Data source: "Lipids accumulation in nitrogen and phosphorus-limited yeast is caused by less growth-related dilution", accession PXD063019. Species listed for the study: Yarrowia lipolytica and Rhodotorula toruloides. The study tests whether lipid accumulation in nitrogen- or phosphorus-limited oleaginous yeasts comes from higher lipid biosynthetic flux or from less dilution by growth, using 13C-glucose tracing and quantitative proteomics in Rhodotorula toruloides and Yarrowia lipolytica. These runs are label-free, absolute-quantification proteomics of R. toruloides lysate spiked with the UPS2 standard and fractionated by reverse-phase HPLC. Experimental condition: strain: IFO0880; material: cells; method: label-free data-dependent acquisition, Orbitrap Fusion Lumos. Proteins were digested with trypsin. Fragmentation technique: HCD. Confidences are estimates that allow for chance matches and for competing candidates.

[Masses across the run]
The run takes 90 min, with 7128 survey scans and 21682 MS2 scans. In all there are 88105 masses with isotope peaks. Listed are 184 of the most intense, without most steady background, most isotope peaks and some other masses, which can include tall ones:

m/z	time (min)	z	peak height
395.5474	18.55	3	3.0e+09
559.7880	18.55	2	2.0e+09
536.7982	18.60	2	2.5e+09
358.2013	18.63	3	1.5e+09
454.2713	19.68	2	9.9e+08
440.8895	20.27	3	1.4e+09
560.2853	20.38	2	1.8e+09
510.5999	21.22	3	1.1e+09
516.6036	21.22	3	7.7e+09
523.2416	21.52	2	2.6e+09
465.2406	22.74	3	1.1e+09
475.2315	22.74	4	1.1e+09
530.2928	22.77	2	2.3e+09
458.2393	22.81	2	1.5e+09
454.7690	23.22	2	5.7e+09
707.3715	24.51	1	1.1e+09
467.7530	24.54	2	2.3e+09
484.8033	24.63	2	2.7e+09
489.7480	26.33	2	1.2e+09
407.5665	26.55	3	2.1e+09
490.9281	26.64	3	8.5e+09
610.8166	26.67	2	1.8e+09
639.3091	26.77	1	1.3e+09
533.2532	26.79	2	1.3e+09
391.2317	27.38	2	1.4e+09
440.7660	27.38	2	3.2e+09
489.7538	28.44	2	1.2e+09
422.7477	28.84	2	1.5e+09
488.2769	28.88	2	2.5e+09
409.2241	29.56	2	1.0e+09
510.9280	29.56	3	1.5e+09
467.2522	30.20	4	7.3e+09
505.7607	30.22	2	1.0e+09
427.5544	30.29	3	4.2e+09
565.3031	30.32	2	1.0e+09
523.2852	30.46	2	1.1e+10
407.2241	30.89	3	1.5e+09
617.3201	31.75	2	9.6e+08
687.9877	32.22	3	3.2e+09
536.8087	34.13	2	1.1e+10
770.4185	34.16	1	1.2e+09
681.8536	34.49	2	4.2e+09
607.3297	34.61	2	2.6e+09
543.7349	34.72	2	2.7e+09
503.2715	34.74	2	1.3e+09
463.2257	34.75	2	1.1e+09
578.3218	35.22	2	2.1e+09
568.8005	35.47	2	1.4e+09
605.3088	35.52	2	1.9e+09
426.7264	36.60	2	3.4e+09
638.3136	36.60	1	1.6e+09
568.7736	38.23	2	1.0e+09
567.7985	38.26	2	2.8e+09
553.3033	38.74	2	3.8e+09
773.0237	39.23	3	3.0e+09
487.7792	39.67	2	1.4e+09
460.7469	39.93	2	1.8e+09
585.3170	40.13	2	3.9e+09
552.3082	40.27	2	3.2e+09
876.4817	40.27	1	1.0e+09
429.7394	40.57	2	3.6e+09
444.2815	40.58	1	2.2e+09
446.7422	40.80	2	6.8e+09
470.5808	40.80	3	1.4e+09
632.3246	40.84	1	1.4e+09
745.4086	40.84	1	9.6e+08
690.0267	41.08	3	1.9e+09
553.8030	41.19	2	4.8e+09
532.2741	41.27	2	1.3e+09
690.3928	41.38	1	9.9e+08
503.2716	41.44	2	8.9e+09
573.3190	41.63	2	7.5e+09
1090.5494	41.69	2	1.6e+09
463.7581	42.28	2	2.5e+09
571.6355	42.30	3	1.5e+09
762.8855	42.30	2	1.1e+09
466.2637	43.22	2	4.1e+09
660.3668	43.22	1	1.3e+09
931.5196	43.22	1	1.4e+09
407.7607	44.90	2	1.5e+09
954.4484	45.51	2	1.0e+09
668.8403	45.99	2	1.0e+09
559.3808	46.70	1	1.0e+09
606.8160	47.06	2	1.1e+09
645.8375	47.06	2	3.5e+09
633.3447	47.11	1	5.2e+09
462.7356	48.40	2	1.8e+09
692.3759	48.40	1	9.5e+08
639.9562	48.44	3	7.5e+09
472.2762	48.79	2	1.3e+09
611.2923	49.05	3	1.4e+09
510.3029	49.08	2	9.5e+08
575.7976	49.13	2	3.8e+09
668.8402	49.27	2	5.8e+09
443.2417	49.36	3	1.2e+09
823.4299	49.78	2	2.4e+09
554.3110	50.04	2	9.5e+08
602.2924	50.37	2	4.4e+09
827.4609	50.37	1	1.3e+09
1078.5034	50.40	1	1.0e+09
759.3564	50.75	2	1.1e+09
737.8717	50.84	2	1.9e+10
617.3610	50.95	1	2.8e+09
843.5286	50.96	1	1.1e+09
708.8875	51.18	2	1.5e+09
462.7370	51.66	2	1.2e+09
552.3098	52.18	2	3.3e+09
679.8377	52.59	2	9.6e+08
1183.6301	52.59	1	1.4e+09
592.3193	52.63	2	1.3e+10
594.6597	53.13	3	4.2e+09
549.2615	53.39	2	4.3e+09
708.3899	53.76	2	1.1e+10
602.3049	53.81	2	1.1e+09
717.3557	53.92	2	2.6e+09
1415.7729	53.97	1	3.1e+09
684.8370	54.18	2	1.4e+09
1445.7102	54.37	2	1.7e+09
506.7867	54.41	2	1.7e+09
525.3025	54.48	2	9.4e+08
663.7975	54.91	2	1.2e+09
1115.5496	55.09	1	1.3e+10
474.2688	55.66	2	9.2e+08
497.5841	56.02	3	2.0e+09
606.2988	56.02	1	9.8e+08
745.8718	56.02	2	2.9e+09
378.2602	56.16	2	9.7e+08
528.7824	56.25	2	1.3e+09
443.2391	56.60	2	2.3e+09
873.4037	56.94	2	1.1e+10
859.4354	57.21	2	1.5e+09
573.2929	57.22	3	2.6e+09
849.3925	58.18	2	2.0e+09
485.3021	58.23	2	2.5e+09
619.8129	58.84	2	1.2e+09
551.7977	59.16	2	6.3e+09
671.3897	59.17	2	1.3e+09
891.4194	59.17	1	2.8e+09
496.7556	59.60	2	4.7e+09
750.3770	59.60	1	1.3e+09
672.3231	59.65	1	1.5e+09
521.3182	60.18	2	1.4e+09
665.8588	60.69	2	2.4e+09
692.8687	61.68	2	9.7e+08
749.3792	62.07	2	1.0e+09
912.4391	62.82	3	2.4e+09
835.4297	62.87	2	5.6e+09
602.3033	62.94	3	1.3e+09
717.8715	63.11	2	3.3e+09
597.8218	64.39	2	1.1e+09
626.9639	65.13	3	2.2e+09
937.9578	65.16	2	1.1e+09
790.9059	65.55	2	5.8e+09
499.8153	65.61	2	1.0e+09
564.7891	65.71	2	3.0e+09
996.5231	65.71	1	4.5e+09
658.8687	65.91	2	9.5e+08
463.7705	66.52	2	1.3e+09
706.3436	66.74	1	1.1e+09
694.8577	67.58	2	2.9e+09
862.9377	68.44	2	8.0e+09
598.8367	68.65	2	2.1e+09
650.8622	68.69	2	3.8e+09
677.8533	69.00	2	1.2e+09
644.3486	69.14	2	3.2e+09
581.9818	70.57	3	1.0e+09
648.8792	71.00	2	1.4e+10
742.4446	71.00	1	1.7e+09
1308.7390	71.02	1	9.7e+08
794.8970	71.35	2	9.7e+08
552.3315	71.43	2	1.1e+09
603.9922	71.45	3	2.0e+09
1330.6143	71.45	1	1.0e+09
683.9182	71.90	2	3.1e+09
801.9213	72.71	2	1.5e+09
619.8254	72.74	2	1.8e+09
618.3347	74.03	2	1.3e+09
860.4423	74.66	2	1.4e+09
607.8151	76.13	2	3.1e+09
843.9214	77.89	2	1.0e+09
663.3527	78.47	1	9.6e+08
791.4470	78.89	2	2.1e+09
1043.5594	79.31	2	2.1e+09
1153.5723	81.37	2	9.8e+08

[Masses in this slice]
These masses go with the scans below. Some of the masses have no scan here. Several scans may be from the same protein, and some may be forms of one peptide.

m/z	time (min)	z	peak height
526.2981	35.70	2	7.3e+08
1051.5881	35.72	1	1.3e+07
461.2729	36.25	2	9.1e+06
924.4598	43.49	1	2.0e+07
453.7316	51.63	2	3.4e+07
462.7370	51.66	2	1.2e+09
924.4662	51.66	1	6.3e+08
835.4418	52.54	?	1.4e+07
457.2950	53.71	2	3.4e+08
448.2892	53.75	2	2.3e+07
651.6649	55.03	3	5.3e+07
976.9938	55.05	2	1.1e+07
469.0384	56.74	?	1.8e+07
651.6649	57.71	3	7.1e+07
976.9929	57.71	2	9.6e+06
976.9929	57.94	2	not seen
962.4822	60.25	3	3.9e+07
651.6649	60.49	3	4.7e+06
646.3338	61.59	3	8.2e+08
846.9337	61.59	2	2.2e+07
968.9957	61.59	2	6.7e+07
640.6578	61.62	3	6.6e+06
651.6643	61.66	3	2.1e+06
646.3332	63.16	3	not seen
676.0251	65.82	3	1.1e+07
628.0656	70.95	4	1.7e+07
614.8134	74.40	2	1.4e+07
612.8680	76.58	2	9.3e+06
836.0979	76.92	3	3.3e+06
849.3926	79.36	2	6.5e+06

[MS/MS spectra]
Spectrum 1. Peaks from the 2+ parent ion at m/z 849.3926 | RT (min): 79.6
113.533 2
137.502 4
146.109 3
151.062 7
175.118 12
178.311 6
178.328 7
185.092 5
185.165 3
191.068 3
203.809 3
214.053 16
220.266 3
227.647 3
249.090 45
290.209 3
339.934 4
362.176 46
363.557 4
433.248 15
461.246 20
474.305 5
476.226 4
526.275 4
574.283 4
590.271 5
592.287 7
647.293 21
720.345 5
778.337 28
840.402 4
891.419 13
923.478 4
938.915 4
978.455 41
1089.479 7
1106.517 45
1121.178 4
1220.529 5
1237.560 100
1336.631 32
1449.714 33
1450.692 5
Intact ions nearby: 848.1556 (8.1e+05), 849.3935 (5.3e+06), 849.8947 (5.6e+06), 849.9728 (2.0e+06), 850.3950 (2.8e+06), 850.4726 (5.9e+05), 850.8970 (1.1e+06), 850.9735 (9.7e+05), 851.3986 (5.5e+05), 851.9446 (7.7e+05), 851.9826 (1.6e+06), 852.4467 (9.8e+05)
Peak assignments: y1 +R 175.118 | y3 +WD 476.226 | y4 +N 590.271 | y5 +G 647.293 | y6 +M 778.337 | y7 +I 891.419 | y8 +S 978.455 | y9 +Q 1106.517 | y10 +M 1237.560 | y11 +V 1336.631 | y12 +L 1449.714 | b2 +TM(ox) 249.090 | b3 +L 362.176 | b4 +V 461.246 | b5 +M 592.287 | b6 +Q 720.345 | y9-NH3 1089.479 | y10-NH3 1220.529 | b2-CH4SO 185.092 | b5-H2O 574.283 | a4 433.248 | prec-H2O²⁺ 840.402
Proposed peptide: TM(ox)LVMQSIMGNWDR
Confidence: 99%
Not ruled out: none close

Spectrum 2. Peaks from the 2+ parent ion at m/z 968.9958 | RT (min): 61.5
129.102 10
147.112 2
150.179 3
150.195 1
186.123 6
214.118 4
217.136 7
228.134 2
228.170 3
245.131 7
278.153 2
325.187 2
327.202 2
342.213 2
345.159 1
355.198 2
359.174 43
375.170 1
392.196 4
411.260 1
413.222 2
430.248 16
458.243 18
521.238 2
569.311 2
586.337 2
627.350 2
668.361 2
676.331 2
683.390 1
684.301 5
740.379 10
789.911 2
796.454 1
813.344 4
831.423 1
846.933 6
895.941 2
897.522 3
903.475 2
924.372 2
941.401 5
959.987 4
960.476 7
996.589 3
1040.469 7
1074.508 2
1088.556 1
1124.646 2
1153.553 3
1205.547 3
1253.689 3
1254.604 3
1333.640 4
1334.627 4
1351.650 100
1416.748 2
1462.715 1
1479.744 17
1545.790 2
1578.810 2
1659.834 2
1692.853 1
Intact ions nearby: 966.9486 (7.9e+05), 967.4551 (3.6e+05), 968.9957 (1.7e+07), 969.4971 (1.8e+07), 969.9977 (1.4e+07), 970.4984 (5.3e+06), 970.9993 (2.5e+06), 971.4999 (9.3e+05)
Peak assignments: y1 +K 147.112 | y2 +M 278.153 | y3 +N 392.196 | y4 +E 521.238 | y5 +Y 684.301 | y6 +E 813.344 | y7 +Q 941.401 | y8 +V 1040.469 | y9 +I 1153.553 | y10 +T 1254.604 | y11 +P 1351.650 | y11²⁺ 676.331 | y12 +K 1479.744 | y12²⁺ 740.379 | y13 +V 1578.810 | y13²⁺ 789.911 | y14 +N 1692.853 | y14²⁺ 846.933 | y15²⁺ +L 903.475 | b2 +ML 245.131 | b3 +N 359.174 | b4 +V 458.243 | b5 +K 586.337 | b6 +P 683.390 | b8 +TI 897.522 | b9 +V 996.589 | b10 +Q 1124.646 | b11 +E 1253.689 | b11²⁺ 627.350 | b12 +Y 1416.748 | b13 +E 1545.790 | b14 +N 1659.834 | b15²⁺ +M 895.941 | y1-H2O 129.102 | y3-NH3 375.170 | y7-NH3 924.372 | y11-H2O 1333.640 | y11-NH3 1334.627 | y12-NH3 1462.715 | b5-NH3 569.311 | a2 217.136 | a4 430.248 | prec-H2O²⁺ 959.987 | prec-NH3²⁺ 960.476 | internal-NV-CO 186.123 | internal-NV 214.118 | internal-LN 228.134 | internal-VK 228.170 | internal-LNV 327.202 | internal-NVK 342.213 | internal-PTIV 411.260 | internal-PTIVQE 668.361
Proposed peptide: MLNVKPTIVQEYENMK
Confidence: 99%
Not ruled out: none close

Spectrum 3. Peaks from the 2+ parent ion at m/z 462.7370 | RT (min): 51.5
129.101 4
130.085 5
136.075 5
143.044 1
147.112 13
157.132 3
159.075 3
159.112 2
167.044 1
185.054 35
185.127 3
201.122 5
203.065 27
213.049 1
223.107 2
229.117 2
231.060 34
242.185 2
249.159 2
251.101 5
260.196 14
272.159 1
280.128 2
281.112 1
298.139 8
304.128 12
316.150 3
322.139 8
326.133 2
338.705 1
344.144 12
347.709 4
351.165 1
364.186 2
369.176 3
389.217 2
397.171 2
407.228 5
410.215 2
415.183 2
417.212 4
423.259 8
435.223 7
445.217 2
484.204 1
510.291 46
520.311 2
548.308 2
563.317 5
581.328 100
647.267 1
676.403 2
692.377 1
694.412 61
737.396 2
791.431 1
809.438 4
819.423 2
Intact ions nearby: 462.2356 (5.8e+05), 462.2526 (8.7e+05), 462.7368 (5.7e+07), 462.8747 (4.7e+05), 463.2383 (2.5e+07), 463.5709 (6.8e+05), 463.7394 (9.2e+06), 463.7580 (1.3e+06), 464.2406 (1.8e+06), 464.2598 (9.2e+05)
Peak assignments: y1 +K 147.112 | y2 +I 260.196 | y3 +Y 423.259 | y4 +S 510.291 | y5 +A 581.328 | y6 +L 694.412 | y6²⁺ 347.709 | y7 +D 809.438 | b2 +DD 231.060 | b3 +L 344.144 | b4 +A 415.183 | y1-H2O 129.101 | y1-NH3 130.085 | y2-H2O 242.185 | y5-H2O 563.317 | y6-H2O 676.403 | y6-H2O²⁺ 338.705 | y7-H2O 791.431 | b2-H2O 213.049 | b3-H2O 326.133 | b4-H2O 397.171 | b5-H2O 484.204 | b6-H2O 647.267 | a2 203.065 | a3 316.150 | internal-LA-CO 157.132 | internal-AS 159.075 | internal-LA 185.127 | internal-DL-CO 201.122 | internal-SY-CO 223.107 | internal-DL 229.117 | internal-SY 251.101 | internal-LAS 272.159 | internal-ASY-H2O 304.128 | internal-ASY 322.139 | internal-SYI 364.186 | internal-LASY 435.223 | Y immonium 136.075
Proposed peptide: DDLASYIK
Confidence: 99%
Not ruled out: none close

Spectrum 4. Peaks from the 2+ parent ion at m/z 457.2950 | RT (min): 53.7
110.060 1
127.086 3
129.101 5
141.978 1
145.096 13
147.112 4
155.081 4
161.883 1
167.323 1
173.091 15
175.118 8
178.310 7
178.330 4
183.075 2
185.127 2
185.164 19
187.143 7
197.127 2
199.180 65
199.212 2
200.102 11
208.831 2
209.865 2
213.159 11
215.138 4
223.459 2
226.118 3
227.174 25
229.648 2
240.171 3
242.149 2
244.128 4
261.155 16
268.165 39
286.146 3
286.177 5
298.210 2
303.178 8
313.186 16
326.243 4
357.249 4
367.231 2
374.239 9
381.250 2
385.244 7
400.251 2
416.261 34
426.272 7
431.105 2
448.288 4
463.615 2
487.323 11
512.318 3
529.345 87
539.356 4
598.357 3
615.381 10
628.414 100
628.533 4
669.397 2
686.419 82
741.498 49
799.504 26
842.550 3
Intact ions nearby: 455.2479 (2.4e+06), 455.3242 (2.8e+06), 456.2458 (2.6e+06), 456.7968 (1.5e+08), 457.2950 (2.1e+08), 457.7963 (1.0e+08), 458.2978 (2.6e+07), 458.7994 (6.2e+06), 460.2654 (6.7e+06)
Peak assignments: y1 +R 175.118 | y2 +Q 303.178 | y3 +L 416.261 | y4 +L 529.345 | y5 +V 628.414 | y6 +I 741.498 | y7 +T 842.550 | b2 +AT 173.091 | b3 +I 286.177 | b4 +V 385.244 | y2-NH3 286.146 | y4-NH3 512.318 | b2-H2O 155.081 | b3-H2O 268.165 | b4-H2O 367.231 | a2 145.096 | a4 357.249 | prec-H2O²⁺ 448.288 | internal-IV-CO 185.164 | internal-TI-CO 187.143 | internal-TI-H2O 197.127 | internal-IV 213.159 | internal-TI 215.138 | internal-LQ 242.149 | internal-IVL 326.243
Proposed peptide: ATIVLLQR
Confidence: 99%
Not ruled out: none close
Apparently also in the isolation window: ILAQLLNK [z=2] - y1 147.112 | b2 227.174 | y2 261.155 | b3 298.210 | y3 374.239 | b4 426.272 | y4 487.323 | b5 539.356 | y5 615.381 | y6 686.419 | y7 799.504

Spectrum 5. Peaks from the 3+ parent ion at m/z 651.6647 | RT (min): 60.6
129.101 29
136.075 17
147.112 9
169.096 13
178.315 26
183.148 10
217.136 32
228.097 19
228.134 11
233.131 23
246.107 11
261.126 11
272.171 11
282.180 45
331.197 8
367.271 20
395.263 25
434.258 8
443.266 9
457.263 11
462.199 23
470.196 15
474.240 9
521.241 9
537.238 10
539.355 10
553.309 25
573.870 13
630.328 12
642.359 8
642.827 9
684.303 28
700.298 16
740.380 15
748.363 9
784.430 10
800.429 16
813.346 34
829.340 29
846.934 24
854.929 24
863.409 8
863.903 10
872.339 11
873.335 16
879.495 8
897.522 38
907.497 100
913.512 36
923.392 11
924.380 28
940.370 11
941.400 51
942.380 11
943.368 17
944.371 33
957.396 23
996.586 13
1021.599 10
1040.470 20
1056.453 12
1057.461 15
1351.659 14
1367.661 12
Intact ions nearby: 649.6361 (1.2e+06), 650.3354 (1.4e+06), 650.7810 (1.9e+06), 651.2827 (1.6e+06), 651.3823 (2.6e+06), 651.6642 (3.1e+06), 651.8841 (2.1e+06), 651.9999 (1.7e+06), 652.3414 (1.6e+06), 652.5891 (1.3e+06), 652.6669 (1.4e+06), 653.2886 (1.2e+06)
Against scan 2, the neutral mass is about 16.00 Da heavier. Shared peaks include scan 2's y4, y5, y6, y7, y8, y11, y12²⁺ and y14²⁺. Moved by the same mass: that scan's b2 to 261.126, b4 to 474.240, b8 to 913.512.
Peak assignments: y1 +K 147.112 | y4 +ENM 521.241 | y5 +Y 684.303 | y6 +E 813.346 | y7 +Q 941.400 | y8 +V 1040.470 | y11 +PTI 1351.659 | y12²⁺ +K 740.380 | y14²⁺ +NV 846.934 | b2 +M(ox)L 261.126 | b4 +NV 474.240 | b7 +KPT 800.429 | b8 +I 913.512 | b8²⁺ 457.263 | y1-H2O 129.101 | y7-H2O 923.392 | y7-NH3 924.380 | y7-H2O²⁺ 462.199 | a2 233.131 | Y immonium 136.075
Proposed peptide: M(ox)LNVKPTIVQEYENMK
Confidence: 99%
Not ruled out: none close
Apparently also in the isolation window: LPALPSAVPPSPR [z=2] - y2 272.171 | b3 282.180 | b4 395.263 | y5 553.309 | y9 907.497

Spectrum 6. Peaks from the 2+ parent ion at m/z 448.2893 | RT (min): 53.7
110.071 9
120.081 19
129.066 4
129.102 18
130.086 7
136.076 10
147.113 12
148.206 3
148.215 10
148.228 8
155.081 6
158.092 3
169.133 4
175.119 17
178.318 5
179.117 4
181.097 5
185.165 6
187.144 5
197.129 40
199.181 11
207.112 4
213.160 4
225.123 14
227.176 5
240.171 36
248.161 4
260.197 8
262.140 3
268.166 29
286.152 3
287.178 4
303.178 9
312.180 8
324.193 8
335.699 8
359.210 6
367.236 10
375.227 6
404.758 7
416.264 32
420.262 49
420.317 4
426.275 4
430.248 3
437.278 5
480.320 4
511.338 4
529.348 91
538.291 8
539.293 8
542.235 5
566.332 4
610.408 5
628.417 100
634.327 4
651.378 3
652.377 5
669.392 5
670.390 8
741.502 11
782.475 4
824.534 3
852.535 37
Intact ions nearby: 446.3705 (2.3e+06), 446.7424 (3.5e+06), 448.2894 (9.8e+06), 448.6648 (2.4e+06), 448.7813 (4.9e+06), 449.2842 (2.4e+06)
Against scan 4, the neutral mass is about 18.01 Da lighter. Recurring here: that scan's y1, y2, y3, y4, y5 and y6. Moved by the same mass: scan 4's b2 to 155.081, b3 to 268.166, b4 to 367.236, y7 to 824.534.
Peak assignments: y1 +R 175.119 | y2 +Q 303.178 | y3 +L 416.264 | y4 +L 529.348 | y5 +V 628.417 | y6 +I 741.502 | y7 +T(-h2o) 824.534 | b2 +AT(-h2o) 155.081 | b3 +I 268.166 | b4 +V 367.236 | b5 +L 480.320 | y1-NH3 158.092 | y2-NH3 286.152 | y4-H2O 511.338 | a3 240.171 | internal-T(-h2o)I-CO 169.133 | internal-T(-h2o)I-H2O 179.117 | internal-IV-CO 185.165 | internal-T(-h2o)I 197.129 | internal-LL-CO 199.181 | internal-IV 213.160 | internal-LL 227.176
Proposed peptide: AT(-h2o)IVLLQR
Confidence: 90%
Not ruled out: none close

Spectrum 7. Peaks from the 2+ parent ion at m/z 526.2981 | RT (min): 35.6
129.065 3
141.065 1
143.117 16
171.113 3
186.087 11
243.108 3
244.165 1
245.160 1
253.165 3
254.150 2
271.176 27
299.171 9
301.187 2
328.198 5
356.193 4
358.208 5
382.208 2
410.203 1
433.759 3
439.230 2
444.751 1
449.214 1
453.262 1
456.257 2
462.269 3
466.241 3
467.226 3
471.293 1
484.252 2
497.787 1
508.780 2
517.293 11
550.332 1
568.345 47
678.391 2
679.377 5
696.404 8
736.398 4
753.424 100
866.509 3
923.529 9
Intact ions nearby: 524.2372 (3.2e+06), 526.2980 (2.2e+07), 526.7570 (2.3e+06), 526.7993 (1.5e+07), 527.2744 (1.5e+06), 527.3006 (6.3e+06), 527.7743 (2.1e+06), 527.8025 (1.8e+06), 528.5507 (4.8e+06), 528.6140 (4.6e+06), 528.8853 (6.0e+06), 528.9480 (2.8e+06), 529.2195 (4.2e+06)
Peak assignments: y2 +PK 244.165 | y3 +G 301.187 | y4 +G 358.208 | y5 +L 471.293 | y6 +P 568.345 | y7 +Q 696.404 | y8 +G 753.424 | y9 +I 866.509 | y9²⁺ 433.759 | y10 +G 923.529 | y10²⁺ 462.269 | y11²⁺ +A 497.787 | b2 +GA 129.065 | b3 +G 186.087 | b4 +I 299.171 | b5 +G 356.193 | b6 +Q 484.252 | y7-NH3 679.377 | y8-NH3 736.398 | b6-H2O 466.241 | b6-NH3 467.226 | a4 271.176 | a5 328.198 | a6 456.257 | prec-H2O²⁺ 517.293 | internal-GI-CO 143.117 | internal-GI 171.113
Proposed peptide: GAGIGQPLGGPK
Confidence: 99%
Not ruled out: none close

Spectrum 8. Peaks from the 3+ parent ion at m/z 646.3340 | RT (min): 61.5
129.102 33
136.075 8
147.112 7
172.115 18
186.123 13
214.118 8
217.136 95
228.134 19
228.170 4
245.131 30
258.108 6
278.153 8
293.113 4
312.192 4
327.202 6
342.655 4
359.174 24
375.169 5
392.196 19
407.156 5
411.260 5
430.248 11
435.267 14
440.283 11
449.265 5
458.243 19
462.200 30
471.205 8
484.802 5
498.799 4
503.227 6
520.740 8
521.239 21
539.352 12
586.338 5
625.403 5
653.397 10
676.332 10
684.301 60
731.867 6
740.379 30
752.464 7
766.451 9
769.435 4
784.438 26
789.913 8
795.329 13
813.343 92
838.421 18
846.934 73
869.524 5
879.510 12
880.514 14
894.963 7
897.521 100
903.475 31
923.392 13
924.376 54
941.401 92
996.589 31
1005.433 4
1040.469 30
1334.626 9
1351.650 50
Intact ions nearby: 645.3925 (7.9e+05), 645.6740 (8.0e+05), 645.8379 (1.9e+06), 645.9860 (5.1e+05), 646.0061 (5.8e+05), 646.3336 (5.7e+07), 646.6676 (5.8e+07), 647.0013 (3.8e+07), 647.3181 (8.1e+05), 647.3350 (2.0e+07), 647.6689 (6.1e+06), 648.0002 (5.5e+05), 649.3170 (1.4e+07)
The same neutral mass as scan 2, at another charge and at about the same time. Shared peaks include that scan's y7, y8, y11, y11²⁺, y12²⁺, y13²⁺, y14²⁺ and y15²⁺.
Peak assignments: y1 +K 147.112 | y2 +M 278.153 | y3 +N 392.196 | y4 +E 521.239 | y5 +Y 684.301 | y5²⁺ 342.655 | y6 +E 813.343 | y7 +Q 941.401 | y7²⁺ 471.205 | y8 +V 1040.469 | y8²⁺ 520.740 | y11 +PTI 1351.650 | y11²⁺ 676.332 | y12²⁺ +K 740.379 | y13²⁺ +V 789.913 | y14²⁺ +N 846.934 | y15²⁺ +L 903.475 | b2 +ML 245.131 | b3 +N 359.174 | b4 +V 458.243 | b5 +K 586.338 | b7 +PT 784.438 | b8 +I 897.521 | b8²⁺ 449.265 | b9 +V 996.589 | b9²⁺ 498.799 | y1-H2O 129.102 | y3-NH3 375.169 | y4-H2O 503.227 | y6-H2O 795.329 | y7-H2O 923.392 | y7-NH3 924.376 | y7-H2O²⁺ 462.200 | y11-NH3 1334.626 | y12-NH3²⁺ 731.867 | y14-NH3²⁺ 838.421 | y15-NH3²⁺ 894.963 | b8-H2O 879.510 | a2 217.136 | a4 430.248 | a8 869.524 | internal-NV-CO 186.123 | internal-NV 214.118 | internal-LN 228.134 | internal-VK 228.170 | internal-QE 258.108 | internal-EY 293.113 | internal-PTI 312.192 | internal-LNV 327.202 | internal-YEN 407.156 | internal-PTIV 411.260 | internal-KPTI 440.283 | Y immonium 136.075
Proposed peptide: MLNVKPTIVQEYENMK
Confidence: 99%
Not ruled out: none close

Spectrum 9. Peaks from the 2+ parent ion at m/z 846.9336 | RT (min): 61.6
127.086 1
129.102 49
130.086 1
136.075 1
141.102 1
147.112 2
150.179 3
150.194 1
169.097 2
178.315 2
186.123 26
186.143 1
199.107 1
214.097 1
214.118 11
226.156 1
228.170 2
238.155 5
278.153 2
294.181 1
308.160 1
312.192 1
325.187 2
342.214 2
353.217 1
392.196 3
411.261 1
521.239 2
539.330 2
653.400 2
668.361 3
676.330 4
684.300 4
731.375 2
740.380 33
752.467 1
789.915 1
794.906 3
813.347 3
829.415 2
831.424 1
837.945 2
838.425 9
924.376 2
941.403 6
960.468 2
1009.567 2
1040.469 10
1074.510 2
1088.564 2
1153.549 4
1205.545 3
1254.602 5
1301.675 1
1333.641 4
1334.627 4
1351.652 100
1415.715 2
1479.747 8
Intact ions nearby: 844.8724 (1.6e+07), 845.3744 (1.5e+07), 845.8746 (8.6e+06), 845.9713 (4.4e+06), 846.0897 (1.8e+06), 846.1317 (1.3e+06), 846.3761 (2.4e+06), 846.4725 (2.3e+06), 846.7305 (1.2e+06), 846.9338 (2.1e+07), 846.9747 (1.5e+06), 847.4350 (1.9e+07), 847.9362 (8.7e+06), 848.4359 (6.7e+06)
Relative to scan 2, the neutral mass is about 244.12 Da lighter. The two peak together, so the shorter may have broken off the longer in the ion source. Shared peaks include that scan's y8, y9, y10, y11, y11²⁺, y12, y12²⁺ and y13²⁺. Shifted by that mass: that scan's b4 to 214.118 (b2 here), b5 to 342.214 (b3 here), b8 to 653.400 (b6 here), b9 to 752.467 (b7 here), b11 to 1009.567 (b9 here).
Peak assignments: y1 +K 147.112 | y2 +M 278.153 | y3 +N 392.196 | y4 +E 521.239 | y5 +Y 684.300 | y6 +E 813.347 | y7 +Q 941.403 | y8 +V 1040.469 | y9 +I 1153.549 | y10 +T 1254.602 | y11 +P 1351.652 | y11²⁺ 676.330 | y12 +K 1479.747 | y12²⁺ 740.380 | y13²⁺ +V 789.915 | b2 +NV 214.118 | b3 +K 342.214 | b6 +PTI 653.400 | b7 +V 752.467 | b9 +QE 1009.567 | b11 +YE 1301.675 | b12 +N 1415.715 | y1-H2O 129.102 | y1-NH3 130.086 | y7-NH3 924.376 | y11-H2O 1333.641 | y11-NH3 1334.627 | y12-H2O²⁺ 731.375 | b3-NH3 325.187 | a2 186.123 | prec-NH3²⁺ 838.425 | internal-PT 199.107 | internal-KP 226.156 | internal-VK 228.170 | internal-PTI-H2O 294.181 | internal-PTI 312.192 | internal-PTIV 411.261 | internal-PTIVQE 668.361 | Y immonium 136.075
Proposed peptide: NVKPTIVQEYENMK
Confidence: 99%
Not ruled out: none close

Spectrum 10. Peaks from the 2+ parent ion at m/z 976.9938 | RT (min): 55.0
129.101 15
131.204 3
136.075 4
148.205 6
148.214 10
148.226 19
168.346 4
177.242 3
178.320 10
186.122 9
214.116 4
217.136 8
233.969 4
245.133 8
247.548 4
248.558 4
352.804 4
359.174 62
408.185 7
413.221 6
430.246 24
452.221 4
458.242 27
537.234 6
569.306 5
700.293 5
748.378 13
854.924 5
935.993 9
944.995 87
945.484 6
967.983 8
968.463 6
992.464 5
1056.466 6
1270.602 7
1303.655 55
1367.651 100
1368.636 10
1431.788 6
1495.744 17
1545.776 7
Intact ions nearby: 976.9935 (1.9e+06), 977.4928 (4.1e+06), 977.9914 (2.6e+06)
Relative to scan 8, the neutral mass is about 15.99 Da heavier. Shared peaks include that scan's b2, b3 and b4. Moved by the same mass: scan 8's y3 to 408.185, y4 to 537.234, y5 to 700.293, y8 to 1056.466, y11 to 1367.651.
Peak assignments: y3 +NM(ox)K 408.185 | y4 +E 537.234 | y5 +Y 700.293 | y8 +VQE 1056.466 | y10 +TI 1270.602 | y11 +P 1367.651 | y12 +K 1495.744 | y12²⁺ 748.378 | y14²⁺ +NV 854.924 | b2 +ML 245.133 | b3 +N 359.174 | b4 +V 458.242 | b13 1545.776 | y1-H2O 129.101 | y8-CH4SO 992.464 | y11-CH4SO 1303.655 | b5-NH3 569.306 | a2 217.136 | a4 430.246 | prec-CH4SO²⁺ 944.995 | prec-H2O²⁺ 967.983 | Y immonium 136.075
Proposed peptide: MLNVKPTIVQEYENM(ox)K
Confidence: 99%
Not ruled out: none close

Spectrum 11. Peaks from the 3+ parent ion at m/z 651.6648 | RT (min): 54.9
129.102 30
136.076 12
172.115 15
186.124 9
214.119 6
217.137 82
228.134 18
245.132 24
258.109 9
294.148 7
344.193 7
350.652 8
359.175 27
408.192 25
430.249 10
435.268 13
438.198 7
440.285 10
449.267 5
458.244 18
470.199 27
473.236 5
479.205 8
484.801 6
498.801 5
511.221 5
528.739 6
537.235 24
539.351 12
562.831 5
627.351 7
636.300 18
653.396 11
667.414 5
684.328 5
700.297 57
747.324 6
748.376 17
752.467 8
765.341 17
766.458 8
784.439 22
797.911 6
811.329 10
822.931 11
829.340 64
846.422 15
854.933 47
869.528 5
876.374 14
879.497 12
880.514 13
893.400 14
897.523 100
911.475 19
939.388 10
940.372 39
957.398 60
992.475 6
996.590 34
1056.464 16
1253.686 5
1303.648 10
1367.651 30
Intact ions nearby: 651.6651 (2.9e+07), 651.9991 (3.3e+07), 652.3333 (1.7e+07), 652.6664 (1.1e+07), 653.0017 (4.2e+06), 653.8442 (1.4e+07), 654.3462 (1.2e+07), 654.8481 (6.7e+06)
The same neutral mass as scan 10, in a different charge state and at about the same time. Shared peaks include scan 10's b4, y3, y4, y5, y8, y11, y12²⁺ and y14²⁺.
Peak assignments: y2 +M(ox)K 294.148 | y3 +N 408.192 | y4 +E 537.235 | y5 +Y 700.297 | y5²⁺ 350.652 | y6 +E 829.340 | y7 +Q 957.398 | y7²⁺ 479.205 | y8 +V 1056.464 | y8²⁺ 528.739 | y11 +PTI 1367.651 | y11²⁺ 684.328 | y12²⁺ +K 748.376 | y13²⁺ +V 797.911 | y14²⁺ +N 854.933 | y15²⁺ +L 911.475 | b2 +ML 245.132 | b3 +N 359.175 | b4 +V 458.244 | b7 +KPT 784.439 | b8 +I 897.523 | b8²⁺ 449.267 | b9 +V 996.590 | b9²⁺ 498.801 | b10²⁺ +Q 562.831 | b11 +E 1253.686 | b11²⁺ 627.351 | y1-H2O 129.102 | y3-CH4SO 344.193 | y4-CH4SO 473.236 | y5-CH4SO 636.300 | y6-CH4SO 765.341 | y6-H2O 811.329 | y7-CH4SO 893.400 | y7-H2O 939.388 | y7-NH3 940.372 | y7-H2O²⁺ 470.199 | y8-CH4SO 992.475 | y11-CH4SO 1303.648 | y14-CH4SO²⁺ 822.931 | y14-NH3²⁺ 846.422 | a2 217.137 | a4 430.249 | a8 869.528 | internal-NV-CO 186.124 | internal-NV 214.119 | internal-LN 228.134 | internal-QE 258.109 | internal-KPTI 440.285 | Y immonium 136.076
Proposed peptide: MLNVKPTIVQEYENM(ox)K
Confidence: 99%
Not ruled out: none close

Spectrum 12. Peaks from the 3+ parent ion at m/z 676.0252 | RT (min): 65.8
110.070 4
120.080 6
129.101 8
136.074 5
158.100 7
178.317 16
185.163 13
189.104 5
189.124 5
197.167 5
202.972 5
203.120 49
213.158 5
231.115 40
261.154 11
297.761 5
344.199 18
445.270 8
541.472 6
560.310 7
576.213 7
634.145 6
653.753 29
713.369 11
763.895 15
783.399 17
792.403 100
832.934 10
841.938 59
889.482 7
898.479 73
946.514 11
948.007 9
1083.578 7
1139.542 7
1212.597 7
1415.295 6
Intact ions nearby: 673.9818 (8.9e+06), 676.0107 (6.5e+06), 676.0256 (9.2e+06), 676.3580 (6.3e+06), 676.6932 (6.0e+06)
Peak assignments: y2 +NK 261.154 | y4 +LA 445.270 | y5 +D 560.310 | y9 946.514 | y10 +H 1083.578 | y14²⁺ 713.369 | y15²⁺ +T 763.895 | y16²⁺ +G 792.403 | y17²⁺ +V 841.938 | y18²⁺ +L 898.479 | y19²⁺ +V 948.007 | b2 +MV 231.115 | b3 +L 344.199 | y1-H2O 129.101 | y16-H2O²⁺ 783.399 | y17-H2O²⁺ 832.934 | y18-H2O²⁺ 889.482 | a2 203.120 | internal-VL-CO 185.163 | internal-VL 213.158 | H immonium 110.070
Proposed peptide: MVLVGTGGVEHSSLVDLANK
Confidence: 99%
Not ruled out: none close

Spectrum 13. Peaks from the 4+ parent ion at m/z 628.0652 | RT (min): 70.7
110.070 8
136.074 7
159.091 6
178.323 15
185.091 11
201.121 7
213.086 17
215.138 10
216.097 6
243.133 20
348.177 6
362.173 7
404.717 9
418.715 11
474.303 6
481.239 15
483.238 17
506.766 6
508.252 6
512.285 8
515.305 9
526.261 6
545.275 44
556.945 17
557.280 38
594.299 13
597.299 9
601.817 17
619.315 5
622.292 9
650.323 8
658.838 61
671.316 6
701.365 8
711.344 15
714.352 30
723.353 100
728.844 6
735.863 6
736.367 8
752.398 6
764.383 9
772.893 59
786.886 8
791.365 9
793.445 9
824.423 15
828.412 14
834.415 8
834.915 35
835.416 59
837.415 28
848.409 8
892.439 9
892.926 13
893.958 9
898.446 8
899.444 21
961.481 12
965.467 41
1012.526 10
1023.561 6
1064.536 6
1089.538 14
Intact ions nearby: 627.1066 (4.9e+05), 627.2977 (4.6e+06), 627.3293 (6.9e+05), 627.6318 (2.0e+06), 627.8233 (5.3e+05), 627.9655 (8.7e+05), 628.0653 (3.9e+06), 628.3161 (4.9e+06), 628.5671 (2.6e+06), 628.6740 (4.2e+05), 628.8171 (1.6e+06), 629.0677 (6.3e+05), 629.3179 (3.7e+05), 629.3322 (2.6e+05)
Peak assignments: y4 526.261 | y5 +A 597.299 | y6 +N 711.344 | y7 +L 824.423 | y8 +H 961.481 | y10 +GA 1089.538 | y10²⁺ 545.275 | y11²⁺ +L 601.817 | y12²⁺ +N 658.838 | y14²⁺ +VE 772.893 | y15²⁺ +E 837.415 | y16²⁺ +L 893.958 | b2 +SQ 216.097 | b5 +HQL 594.299 | b6²⁺ +E 362.173 | b7²⁺ +L 418.715 | b8 +E 965.467 | b8²⁺ 483.238 | b9 +V 1064.536 | y4-H2O 508.252 | y12-NH3²⁺ 650.323 | y13-H2O²⁺ 714.352 | y14-NH3²⁺ 764.383 | y15-H2O²⁺ 828.412 | b15-H2O²⁺ 834.415 | internal-LE-CO 215.138 | internal-LE 243.133 | H immonium 110.070 | Y immonium 136.074
Proposed peptide: SQHQLELEVENLGAHLNAYTSR
Confidence: 99%
Not ruled out: none close

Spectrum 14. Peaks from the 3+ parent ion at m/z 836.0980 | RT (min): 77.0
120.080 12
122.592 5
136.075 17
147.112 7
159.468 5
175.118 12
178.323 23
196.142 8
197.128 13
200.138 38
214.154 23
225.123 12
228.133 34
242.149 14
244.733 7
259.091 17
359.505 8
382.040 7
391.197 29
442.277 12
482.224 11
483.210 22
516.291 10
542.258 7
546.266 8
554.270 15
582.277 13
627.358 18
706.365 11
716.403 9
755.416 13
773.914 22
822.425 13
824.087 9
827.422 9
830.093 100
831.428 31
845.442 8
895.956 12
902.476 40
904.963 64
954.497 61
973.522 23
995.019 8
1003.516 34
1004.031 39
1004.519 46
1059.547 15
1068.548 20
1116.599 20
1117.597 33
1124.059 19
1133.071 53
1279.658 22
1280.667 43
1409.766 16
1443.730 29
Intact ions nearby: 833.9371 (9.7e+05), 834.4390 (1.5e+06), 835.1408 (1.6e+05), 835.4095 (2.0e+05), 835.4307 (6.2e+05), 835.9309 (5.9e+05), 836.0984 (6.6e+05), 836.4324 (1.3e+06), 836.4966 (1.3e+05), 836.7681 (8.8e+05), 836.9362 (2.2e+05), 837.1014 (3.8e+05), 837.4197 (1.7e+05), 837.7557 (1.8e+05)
Peak assignments: y1 +R 175.118 | y4 +PLG 442.277 | y6 +GQ 627.358 | y7 +Q 755.416 | y8 +F 902.476 | y9 +A 973.522 | y13 1409.766 | y14²⁺ +H 773.914 | y15²⁺ +D 831.428 | y16²⁺ +F 904.963 | y17²⁺ +V 954.497 | y18²⁺ +V 1004.031 | y19²⁺ +E 1068.548 | y20²⁺ +E 1133.071 | b2 +QL 242.149 | b7 845.442 | y12-NH3 1279.658 | y15-H2O²⁺ 822.425 | y16-H2O²⁺ 895.956 | y18-H2O²⁺ 995.019 | y19-H2O²⁺ 1059.547 | y20-H2O²⁺ 1124.059 | b2-NH3 225.123 | b4-H2O 482.224 | b4-NH3 483.210 | b5-NH3 582.277 | b7-H2O 827.422 | a2 214.154 | prec-H2O³⁺ 830.093 | internal-EE 259.091 | F immonium 120.080
Proposed peptide: QLEEVVFDHLH(ox)AVAFQGQPLGR
Confidence: 40%
Not ruled out: QLEEVVFDH(ox)LHAVAFQGQPLGR 30%
Positional isomers that this scan does not fully resolve.

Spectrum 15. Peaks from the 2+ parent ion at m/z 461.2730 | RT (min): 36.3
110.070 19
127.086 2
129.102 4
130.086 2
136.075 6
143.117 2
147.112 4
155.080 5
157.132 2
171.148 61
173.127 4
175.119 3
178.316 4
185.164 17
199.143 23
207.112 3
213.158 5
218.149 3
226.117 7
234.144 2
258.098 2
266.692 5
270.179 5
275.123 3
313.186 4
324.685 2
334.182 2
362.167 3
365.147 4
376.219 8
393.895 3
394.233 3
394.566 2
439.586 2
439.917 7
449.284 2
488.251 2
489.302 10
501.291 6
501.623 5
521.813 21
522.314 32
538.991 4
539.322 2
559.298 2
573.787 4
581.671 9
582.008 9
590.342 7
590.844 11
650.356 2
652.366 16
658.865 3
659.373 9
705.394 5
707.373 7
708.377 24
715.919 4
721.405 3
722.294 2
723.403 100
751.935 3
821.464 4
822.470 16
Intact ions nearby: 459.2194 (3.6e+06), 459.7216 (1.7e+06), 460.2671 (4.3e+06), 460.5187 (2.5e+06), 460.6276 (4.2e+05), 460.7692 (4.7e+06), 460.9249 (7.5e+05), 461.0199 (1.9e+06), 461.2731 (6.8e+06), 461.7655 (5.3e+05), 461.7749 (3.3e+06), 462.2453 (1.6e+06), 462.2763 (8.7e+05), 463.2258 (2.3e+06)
Peak assignments: y1 +K 147.112 | y2 +A 218.149 | y4 +GT 376.219 | y5 +L 489.302 | y6 +Y 652.366 | y7 +A 723.403 | y8 +V 822.470 | b2 +VV 199.143 | b3 +A 270.179 | y1-H2O 129.102 | y1-NH3 130.086 | y7-H2O 705.394 | a2 171.148 | Y immonium 136.075
Proposed peptide: VVAYLGTAK
Confidence: 99%
Not ruled out: none close

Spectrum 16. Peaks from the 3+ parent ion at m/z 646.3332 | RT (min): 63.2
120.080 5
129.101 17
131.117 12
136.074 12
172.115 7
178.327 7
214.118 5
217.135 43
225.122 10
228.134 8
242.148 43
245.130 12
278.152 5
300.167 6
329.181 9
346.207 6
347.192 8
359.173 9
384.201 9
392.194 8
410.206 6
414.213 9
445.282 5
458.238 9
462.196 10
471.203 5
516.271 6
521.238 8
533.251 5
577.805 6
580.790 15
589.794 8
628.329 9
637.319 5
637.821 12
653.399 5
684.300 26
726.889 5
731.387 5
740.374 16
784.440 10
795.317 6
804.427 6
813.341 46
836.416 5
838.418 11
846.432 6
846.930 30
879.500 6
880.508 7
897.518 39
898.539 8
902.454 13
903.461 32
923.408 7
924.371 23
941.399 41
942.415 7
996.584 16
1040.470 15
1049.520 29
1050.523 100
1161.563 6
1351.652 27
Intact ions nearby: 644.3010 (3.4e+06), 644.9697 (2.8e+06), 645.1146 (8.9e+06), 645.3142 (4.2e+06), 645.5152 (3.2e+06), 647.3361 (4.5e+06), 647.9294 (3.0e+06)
Same neutral mass as scan 2, at another charge, but 2 min later. The peaks in common include scan 2's y4, y5, y6, y7, y8, y11, y12²⁺ and y14²⁺.
Peak assignments: y2 +MK 278.152 | y3 +N 392.194 | y4 +E 521.238 | y5 +Y 684.300 | y6 +E 813.341 | y7 +Q 941.399 | y7²⁺ 471.203 | y8 +V 1040.470 | y11 +PTI 1351.652 | y12²⁺ +K 740.374 | y14²⁺ +NV 846.930 | b2 +ML 245.130 | b3 +N 359.173 | b4 +V 458.238 | b7 +KPT 784.440 | b8 +I 897.518 | b9 +V 996.584 | y1-H2O 129.101 | y7-NH3 924.371 | y7-H2O²⁺ 462.196 | y14-NH3²⁺ 838.418 | b8-H2O 879.500 | a2 217.135 | internal-NV 214.118 | internal-LN 228.134 | Y immonium 136.074
Proposed peptide: MLNVKPTIVQEYENMK
Confidence: 99%
Not ruled out: none close

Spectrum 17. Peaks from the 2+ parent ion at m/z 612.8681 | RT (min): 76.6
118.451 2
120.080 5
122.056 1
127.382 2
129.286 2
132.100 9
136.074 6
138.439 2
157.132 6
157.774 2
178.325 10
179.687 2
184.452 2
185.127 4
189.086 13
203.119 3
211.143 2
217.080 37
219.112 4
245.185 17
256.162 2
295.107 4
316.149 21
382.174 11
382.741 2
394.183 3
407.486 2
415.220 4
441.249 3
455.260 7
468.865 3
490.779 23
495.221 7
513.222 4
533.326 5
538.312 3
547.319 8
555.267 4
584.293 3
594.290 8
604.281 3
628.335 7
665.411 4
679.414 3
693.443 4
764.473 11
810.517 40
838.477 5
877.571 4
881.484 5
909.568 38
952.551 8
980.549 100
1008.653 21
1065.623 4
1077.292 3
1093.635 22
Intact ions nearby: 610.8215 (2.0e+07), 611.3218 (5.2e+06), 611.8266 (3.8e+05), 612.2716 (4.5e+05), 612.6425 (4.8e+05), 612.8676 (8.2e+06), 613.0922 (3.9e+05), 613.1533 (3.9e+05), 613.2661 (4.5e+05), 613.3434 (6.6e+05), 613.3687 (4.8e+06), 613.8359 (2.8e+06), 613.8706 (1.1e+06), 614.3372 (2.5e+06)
Peak assignments: y1 +L 132.100 | y2 +L 245.185 | y8 810.517 | y10 +VV 1008.653 | b2 +SE 217.080 | b3 +V 316.149 | b4 +V 415.220 | b6 +GR 628.335 | b8 +PL 838.477 | b9²⁺ +A 455.260 | b10 +A 980.549 | b10²⁺ 490.779 | b11 +L 1093.635 | b11²⁺ 547.319 | b11-H2O²⁺ 538.312 | a2 189.086 | a10 952.551 | internal-LA-CO 157.132 | internal-LA 185.127 | internal-PL 211.143
Proposed peptide: SEVVGRPLAALL
Confidence: 99%
Not ruled out: none close

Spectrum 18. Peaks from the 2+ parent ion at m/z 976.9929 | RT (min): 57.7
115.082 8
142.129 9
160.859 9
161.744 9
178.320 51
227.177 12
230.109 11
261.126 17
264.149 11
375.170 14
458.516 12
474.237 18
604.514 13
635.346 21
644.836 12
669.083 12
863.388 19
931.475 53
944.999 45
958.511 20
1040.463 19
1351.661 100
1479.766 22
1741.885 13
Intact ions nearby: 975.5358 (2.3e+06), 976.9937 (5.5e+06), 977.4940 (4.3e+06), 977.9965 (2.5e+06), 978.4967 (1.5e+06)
The same neutral mass as scan 5, in a different charge state, but 3 min earlier. The peaks in common include that scan's b2, b4, y8 and y11.
Peak assignments: y8 1040.463 | y11 +PTI 1351.661 | y12 +K 1479.766 | b2 +M(ox)L 261.126 | b3 +N 375.170 | b4 +V 474.237 | b11²⁺ 635.346 | prec-CH4SO²⁺ 944.999
Proposed peptide: M(ox)LNVKPTIVQEYENMK
Confidence: 90%
Not ruled out: none close

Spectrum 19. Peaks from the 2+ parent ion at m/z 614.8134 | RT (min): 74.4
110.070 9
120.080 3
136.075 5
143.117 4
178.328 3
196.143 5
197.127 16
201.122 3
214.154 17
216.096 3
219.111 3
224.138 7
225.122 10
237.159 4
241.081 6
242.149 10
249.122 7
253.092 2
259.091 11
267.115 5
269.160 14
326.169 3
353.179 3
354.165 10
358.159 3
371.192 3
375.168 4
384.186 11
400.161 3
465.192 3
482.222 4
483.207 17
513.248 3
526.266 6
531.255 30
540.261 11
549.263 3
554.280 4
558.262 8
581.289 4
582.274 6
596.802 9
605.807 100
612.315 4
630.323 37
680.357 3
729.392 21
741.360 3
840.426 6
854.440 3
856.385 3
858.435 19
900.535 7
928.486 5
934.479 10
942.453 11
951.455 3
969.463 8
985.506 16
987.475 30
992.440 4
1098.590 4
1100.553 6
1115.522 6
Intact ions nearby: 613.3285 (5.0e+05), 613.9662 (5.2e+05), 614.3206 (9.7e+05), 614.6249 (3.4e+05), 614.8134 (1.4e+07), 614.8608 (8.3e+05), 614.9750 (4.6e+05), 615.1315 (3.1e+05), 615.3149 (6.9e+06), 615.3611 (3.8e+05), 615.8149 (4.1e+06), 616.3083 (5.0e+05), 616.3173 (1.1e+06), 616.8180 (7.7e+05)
Peak assignments: y2 +HL 269.160 | y3 +D 384.186 | y4 +F 531.255 | y5 +V 630.323 | y6 +V 729.392 | y7 +E 858.435 | y8 +E 987.475 | y9 +L 1100.553 | b2 +QL 242.149 | b3 +E 371.192 | b9²⁺ 549.263 | y4-H2O 513.248 | y5-H2O 612.315 | y7-H2O 840.426 | y8-H2O 969.463 | b2-H2O 224.138 | b2-NH3 225.122 | b3-H2O 353.179 | b3-NH3 354.165 | b4-H2O 482.222 | b4-NH3 483.207 | b5-H2O 581.289 | b5-NH3 582.274 | b6-H2O 680.357 | b8-H2O 942.453 | b9-H2O²⁺ 540.261 | a2 214.154 | prec-H2O²⁺ 605.807 | internal-EE-H2O 241.081 | internal-DH 253.092 | internal-EE 259.091 | internal-EEV 358.159 | internal-FDH 400.161 | H immonium 110.070 | F immonium 120.080
Proposed peptide: QLEEVVFDHL
Confidence: 99%
Not ruled out: none close

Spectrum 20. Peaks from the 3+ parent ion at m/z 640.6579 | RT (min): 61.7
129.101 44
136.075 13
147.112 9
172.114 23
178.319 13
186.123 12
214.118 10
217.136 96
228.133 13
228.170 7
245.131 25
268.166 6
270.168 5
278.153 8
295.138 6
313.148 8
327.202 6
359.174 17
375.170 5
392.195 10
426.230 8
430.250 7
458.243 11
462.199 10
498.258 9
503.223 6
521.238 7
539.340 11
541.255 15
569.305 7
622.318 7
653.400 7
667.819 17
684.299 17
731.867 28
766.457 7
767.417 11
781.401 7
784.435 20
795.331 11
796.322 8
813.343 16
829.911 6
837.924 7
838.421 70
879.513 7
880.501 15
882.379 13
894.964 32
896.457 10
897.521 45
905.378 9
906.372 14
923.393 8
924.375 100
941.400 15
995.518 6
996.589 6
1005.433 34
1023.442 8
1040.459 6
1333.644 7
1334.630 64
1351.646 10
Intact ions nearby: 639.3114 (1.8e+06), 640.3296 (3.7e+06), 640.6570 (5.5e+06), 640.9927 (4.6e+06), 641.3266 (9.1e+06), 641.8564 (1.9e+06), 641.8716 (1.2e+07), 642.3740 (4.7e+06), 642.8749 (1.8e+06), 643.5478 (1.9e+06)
Compared with scan 2, the neutral mass is about 17.03 Da lighter. Recurring here: that scan's b8, b9, y1, y2, y3, y4, y5 and y6. Moved by the same mass, divided by the ion's charge: that scan's y7 to 924.375, y8 to 1023.442, y11 to 1334.630, y11²⁺ to 667.819, y12²⁺ to 731.867.
Peak assignments: y1 +K 147.112 | y2 +M 278.153 | y3 +N 392.195 | y4 +E 521.238 | y5 +Y 684.299 | y6 +E 813.343 | y7 +Q(-nh3) 924.375 | y8 +V 1023.442 | y11 +PTI 1334.630 | y11²⁺ 667.819 | y12²⁺ +K 731.867 | y13²⁺ +V 781.401 | y14²⁺ +N 838.421 | y15²⁺ +L 894.964 | b2 +ML 245.131 | b3 +N 359.174 | b4 +V 458.243 | b7 +KPT 784.435 | b8 +I 897.521 | b9 +V 996.589 | y1-H2O 129.101 | y3-NH3 375.170 | y4-H2O 503.223 | y6-H2O 795.331 | y6-NH3 796.322 | y7-H2O 906.372 | y8-H2O 1005.433 | y14-NH3²⁺ 829.911 | b5-NH3 569.305 | b7-NH3 767.417 | b8-H2O 879.513 | b8-NH3 880.501 | a2 217.136 | a4 430.250 | internal-NV-CO 186.123 | internal-NV 214.118 | internal-LN 228.133 | internal-VK 228.170 | internal-LNV 327.202 | Y immonium 136.075
Proposed peptide: MLNVKPTIVQ(-nh3)EYENMK
Confidence: 70%
Not ruled out: none close

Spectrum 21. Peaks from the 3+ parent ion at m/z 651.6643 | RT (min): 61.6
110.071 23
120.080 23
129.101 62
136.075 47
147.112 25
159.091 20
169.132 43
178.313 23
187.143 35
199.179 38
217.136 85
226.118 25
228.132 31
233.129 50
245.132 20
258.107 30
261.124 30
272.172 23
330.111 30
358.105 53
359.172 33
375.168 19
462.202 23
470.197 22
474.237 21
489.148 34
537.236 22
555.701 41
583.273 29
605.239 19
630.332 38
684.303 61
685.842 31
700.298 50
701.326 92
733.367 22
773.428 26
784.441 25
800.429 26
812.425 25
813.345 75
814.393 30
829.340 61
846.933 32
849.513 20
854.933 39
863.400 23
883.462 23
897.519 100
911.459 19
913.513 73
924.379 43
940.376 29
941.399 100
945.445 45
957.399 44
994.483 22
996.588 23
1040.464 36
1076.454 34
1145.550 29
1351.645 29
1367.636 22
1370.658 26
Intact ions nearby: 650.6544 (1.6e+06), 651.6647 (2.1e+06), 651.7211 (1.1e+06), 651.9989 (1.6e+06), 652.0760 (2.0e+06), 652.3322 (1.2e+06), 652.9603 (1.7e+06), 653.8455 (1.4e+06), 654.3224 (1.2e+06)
The same neutral mass as scan 18, at another charge, but 4 min later. Shared peaks include that scan's b2, b3, b4, y8 and y11.
Peak assignments: y1 +K 147.112 | y5 684.303 | y6 +E 813.345 | y7 +Q 941.399 | y8 +V 1040.464 | y11 +PTI 1351.645 | y14²⁺ +NVK 846.933 | b2 +M(ox)L 261.124 | b3 +N 375.168 | b4 +V 474.237 | b7 +KPT 800.429 | b8 +I 913.513 | y1-H2O 129.101 | y7-NH3 924.379 | y7-H2O²⁺ 462.202 | b8-CH4SO 849.513 | a2 233.129 | prec-CH4SO³⁺ 630.332 | Y immonium 136.075
Proposed peptide: M(ox)LNVKPTIVQEYENMK
Confidence: 95%
Not ruled out: MLNVKPTIVQEYENM(ox)K 5%
Positional isomers that this scan does not fully resolve.

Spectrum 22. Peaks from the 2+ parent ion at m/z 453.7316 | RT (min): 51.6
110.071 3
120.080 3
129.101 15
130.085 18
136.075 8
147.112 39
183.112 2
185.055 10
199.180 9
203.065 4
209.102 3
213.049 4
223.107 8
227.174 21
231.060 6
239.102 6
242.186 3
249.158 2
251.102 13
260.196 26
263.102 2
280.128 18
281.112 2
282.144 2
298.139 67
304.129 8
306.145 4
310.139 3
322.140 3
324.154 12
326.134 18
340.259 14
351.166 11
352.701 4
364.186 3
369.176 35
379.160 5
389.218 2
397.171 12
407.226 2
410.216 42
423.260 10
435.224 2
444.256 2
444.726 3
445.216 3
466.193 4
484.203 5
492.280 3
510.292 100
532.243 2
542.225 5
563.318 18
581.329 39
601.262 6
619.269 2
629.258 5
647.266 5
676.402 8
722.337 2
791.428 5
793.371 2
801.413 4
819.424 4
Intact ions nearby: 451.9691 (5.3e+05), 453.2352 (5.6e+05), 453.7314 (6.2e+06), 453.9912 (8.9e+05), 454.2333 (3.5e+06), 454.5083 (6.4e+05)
Peak assignments: no assignments
Proposed peptide: no confident match

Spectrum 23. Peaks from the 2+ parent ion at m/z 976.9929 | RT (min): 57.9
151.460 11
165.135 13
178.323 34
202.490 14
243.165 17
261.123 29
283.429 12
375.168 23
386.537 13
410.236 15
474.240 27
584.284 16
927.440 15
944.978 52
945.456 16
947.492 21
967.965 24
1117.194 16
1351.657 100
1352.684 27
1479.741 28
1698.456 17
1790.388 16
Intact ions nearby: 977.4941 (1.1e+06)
Same precursor as scan 18 and at about the same time. Recurring here: scan 18's b2, b3, b4, y11 and y12.
Peak assignments: y11 1351.657 | y12 +K 1479.741 | b2 +M(ox)L 261.123 | b3 +N 375.168 | b4 +V 474.240 | b4-CH4SO 410.236
Proposed peptide: M(ox)LNVKPTIVQEYENMK
Confidence: 90%
Not ruled out: none close

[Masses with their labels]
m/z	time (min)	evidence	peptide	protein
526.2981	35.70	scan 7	GAGIGQPLGGPK	RHTO0S26e02058g1_1 (A0A061BHI0)
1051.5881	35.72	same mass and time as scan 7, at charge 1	GAGIGQPLGGPK	RHTO0S26e02058g1_1 (A0A061BHI0)
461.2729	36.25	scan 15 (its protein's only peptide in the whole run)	VVAYLGTAK	BY PROTMAP: gi|342320129|gb|EGU12072.1| ENTH domain-containing protein [Rhodotorula glutinis ATCC 204091] (A0A0K3CG07) (rests on one peptide)
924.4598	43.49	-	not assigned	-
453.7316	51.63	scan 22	not assigned	-
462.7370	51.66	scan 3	DDLASYIK	mitochondrial processing peptidase (A0A0K3CR23)
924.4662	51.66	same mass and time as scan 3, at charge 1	DDLASYIK	mitochondrial processing peptidase (A0A0K3CR23)
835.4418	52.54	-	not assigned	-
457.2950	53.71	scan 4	ATIVLLQR	Methylenetetrahydrofolate dehydrogenase (A0A0K3CAM5)
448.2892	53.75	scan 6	AT(-h2o)IVLLQR	Methylenetetrahydrofolate dehydrogenase (A0A0K3CAM5)
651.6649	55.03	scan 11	MLNVKPTIVQEYENM(ox)K	RHTO0S26e02058g1_1 (A0A061BHI0)
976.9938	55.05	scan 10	MLNVKPTIVQEYENM(ox)K	RHTO0S26e02058g1_1 (A0A061BHI0)
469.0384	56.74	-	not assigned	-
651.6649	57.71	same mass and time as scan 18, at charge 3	M(ox)LNVKPTIVQEYENMK	RHTO0S26e02058g1_1 (A0A061BHI0)
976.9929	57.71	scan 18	M(ox)LNVKPTIVQEYENMK	RHTO0S26e02058g1_1 (A0A061BHI0)
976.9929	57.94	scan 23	M(ox)LNVKPTIVQEYENMK	RHTO0S26e02058g1_1 (A0A061BHI0)
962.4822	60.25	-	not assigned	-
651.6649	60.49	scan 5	M(ox)LNVKPTIVQEYENMK	RHTO0S26e02058g1_1 (A0A061BHI0)
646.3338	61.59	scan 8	MLNVKPTIVQEYENMK	RHTO0S26e02058g1_1 (A0A061BHI0)
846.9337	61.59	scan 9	NVKPTIVQEYENMK	RHTO0S26e02058g1_1 (A0A061BHI0)
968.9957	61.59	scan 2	MLNVKPTIVQEYENMK	RHTO0S26e02058g1_1 (A0A061BHI0)
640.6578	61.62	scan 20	MLNVKPTIVQ(-nh3)EYENMK (uncertain)	RHTO0S26e02058g1_1 (A0A061BHI0), if the peptide is right
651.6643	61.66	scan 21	M(ox)LNVKPTIVQEYENMK (site uncertain)	RHTO0S26e02058g1_1 (A0A061BHI0)
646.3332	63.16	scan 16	MLNVKPTIVQEYENMK	RHTO0S26e02058g1_1 (A0A061BHI0)
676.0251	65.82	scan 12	MVLVGTGGVEHSSLVDLANK	mitochondrial processing peptidase (A0A0K3CR23)
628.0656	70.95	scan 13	SQHQLELEVENLGAHLNAYTSR	mitochondrial processing peptidase (A0A0K3CR23)
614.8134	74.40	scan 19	QLEEVVFDHL	mitochondrial processing peptidase (A0A0K3CR23)
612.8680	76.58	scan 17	SEVVGRPLAALL	Methylenetetrahydrofolate dehydrogenase (A0A0K3CAM5)
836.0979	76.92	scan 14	QLEEVVFDHLH(ox)AVAFQGQPLGR (only a guess)	mitochondrial processing peptidase (A0A0K3CR23), if the peptide is right
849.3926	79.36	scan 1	TM(ox)LVMQSIMGNWDR	mitochondrial processing peptidase (A0A0K3CR23)

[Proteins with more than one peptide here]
- Scans 1, 3, 12, 13 and 19: 5 peptides of mitochondrial processing peptidase (FGENESH: predicted gene_11.13, A0A0K3CR23). These scans cover residues 88-109, 161-170, 197-204, 212-231 and 289-302 of its 467 residues. Scan 14 may belong here too.
- Scans 2, 5, 7, 8, 9, 10, 11, 16, 18, 21 and 23: 3 peptides of RHTO0S26e02058g1_1 (RHTO0S_26e02058g, A0A061BHI0). These scans cover residues 108-123 and 144-155 of its 157 residues. Scan 20 may belong here too.
- Scans 4, 6 and 17: 2 peptides of Methylenetetrahydrofolate dehydrogenase (FGENESH: predicted gene_2.630, A0A0K3CAM5). These scans cover residues 242-253 and 359-366 of its 387 residues.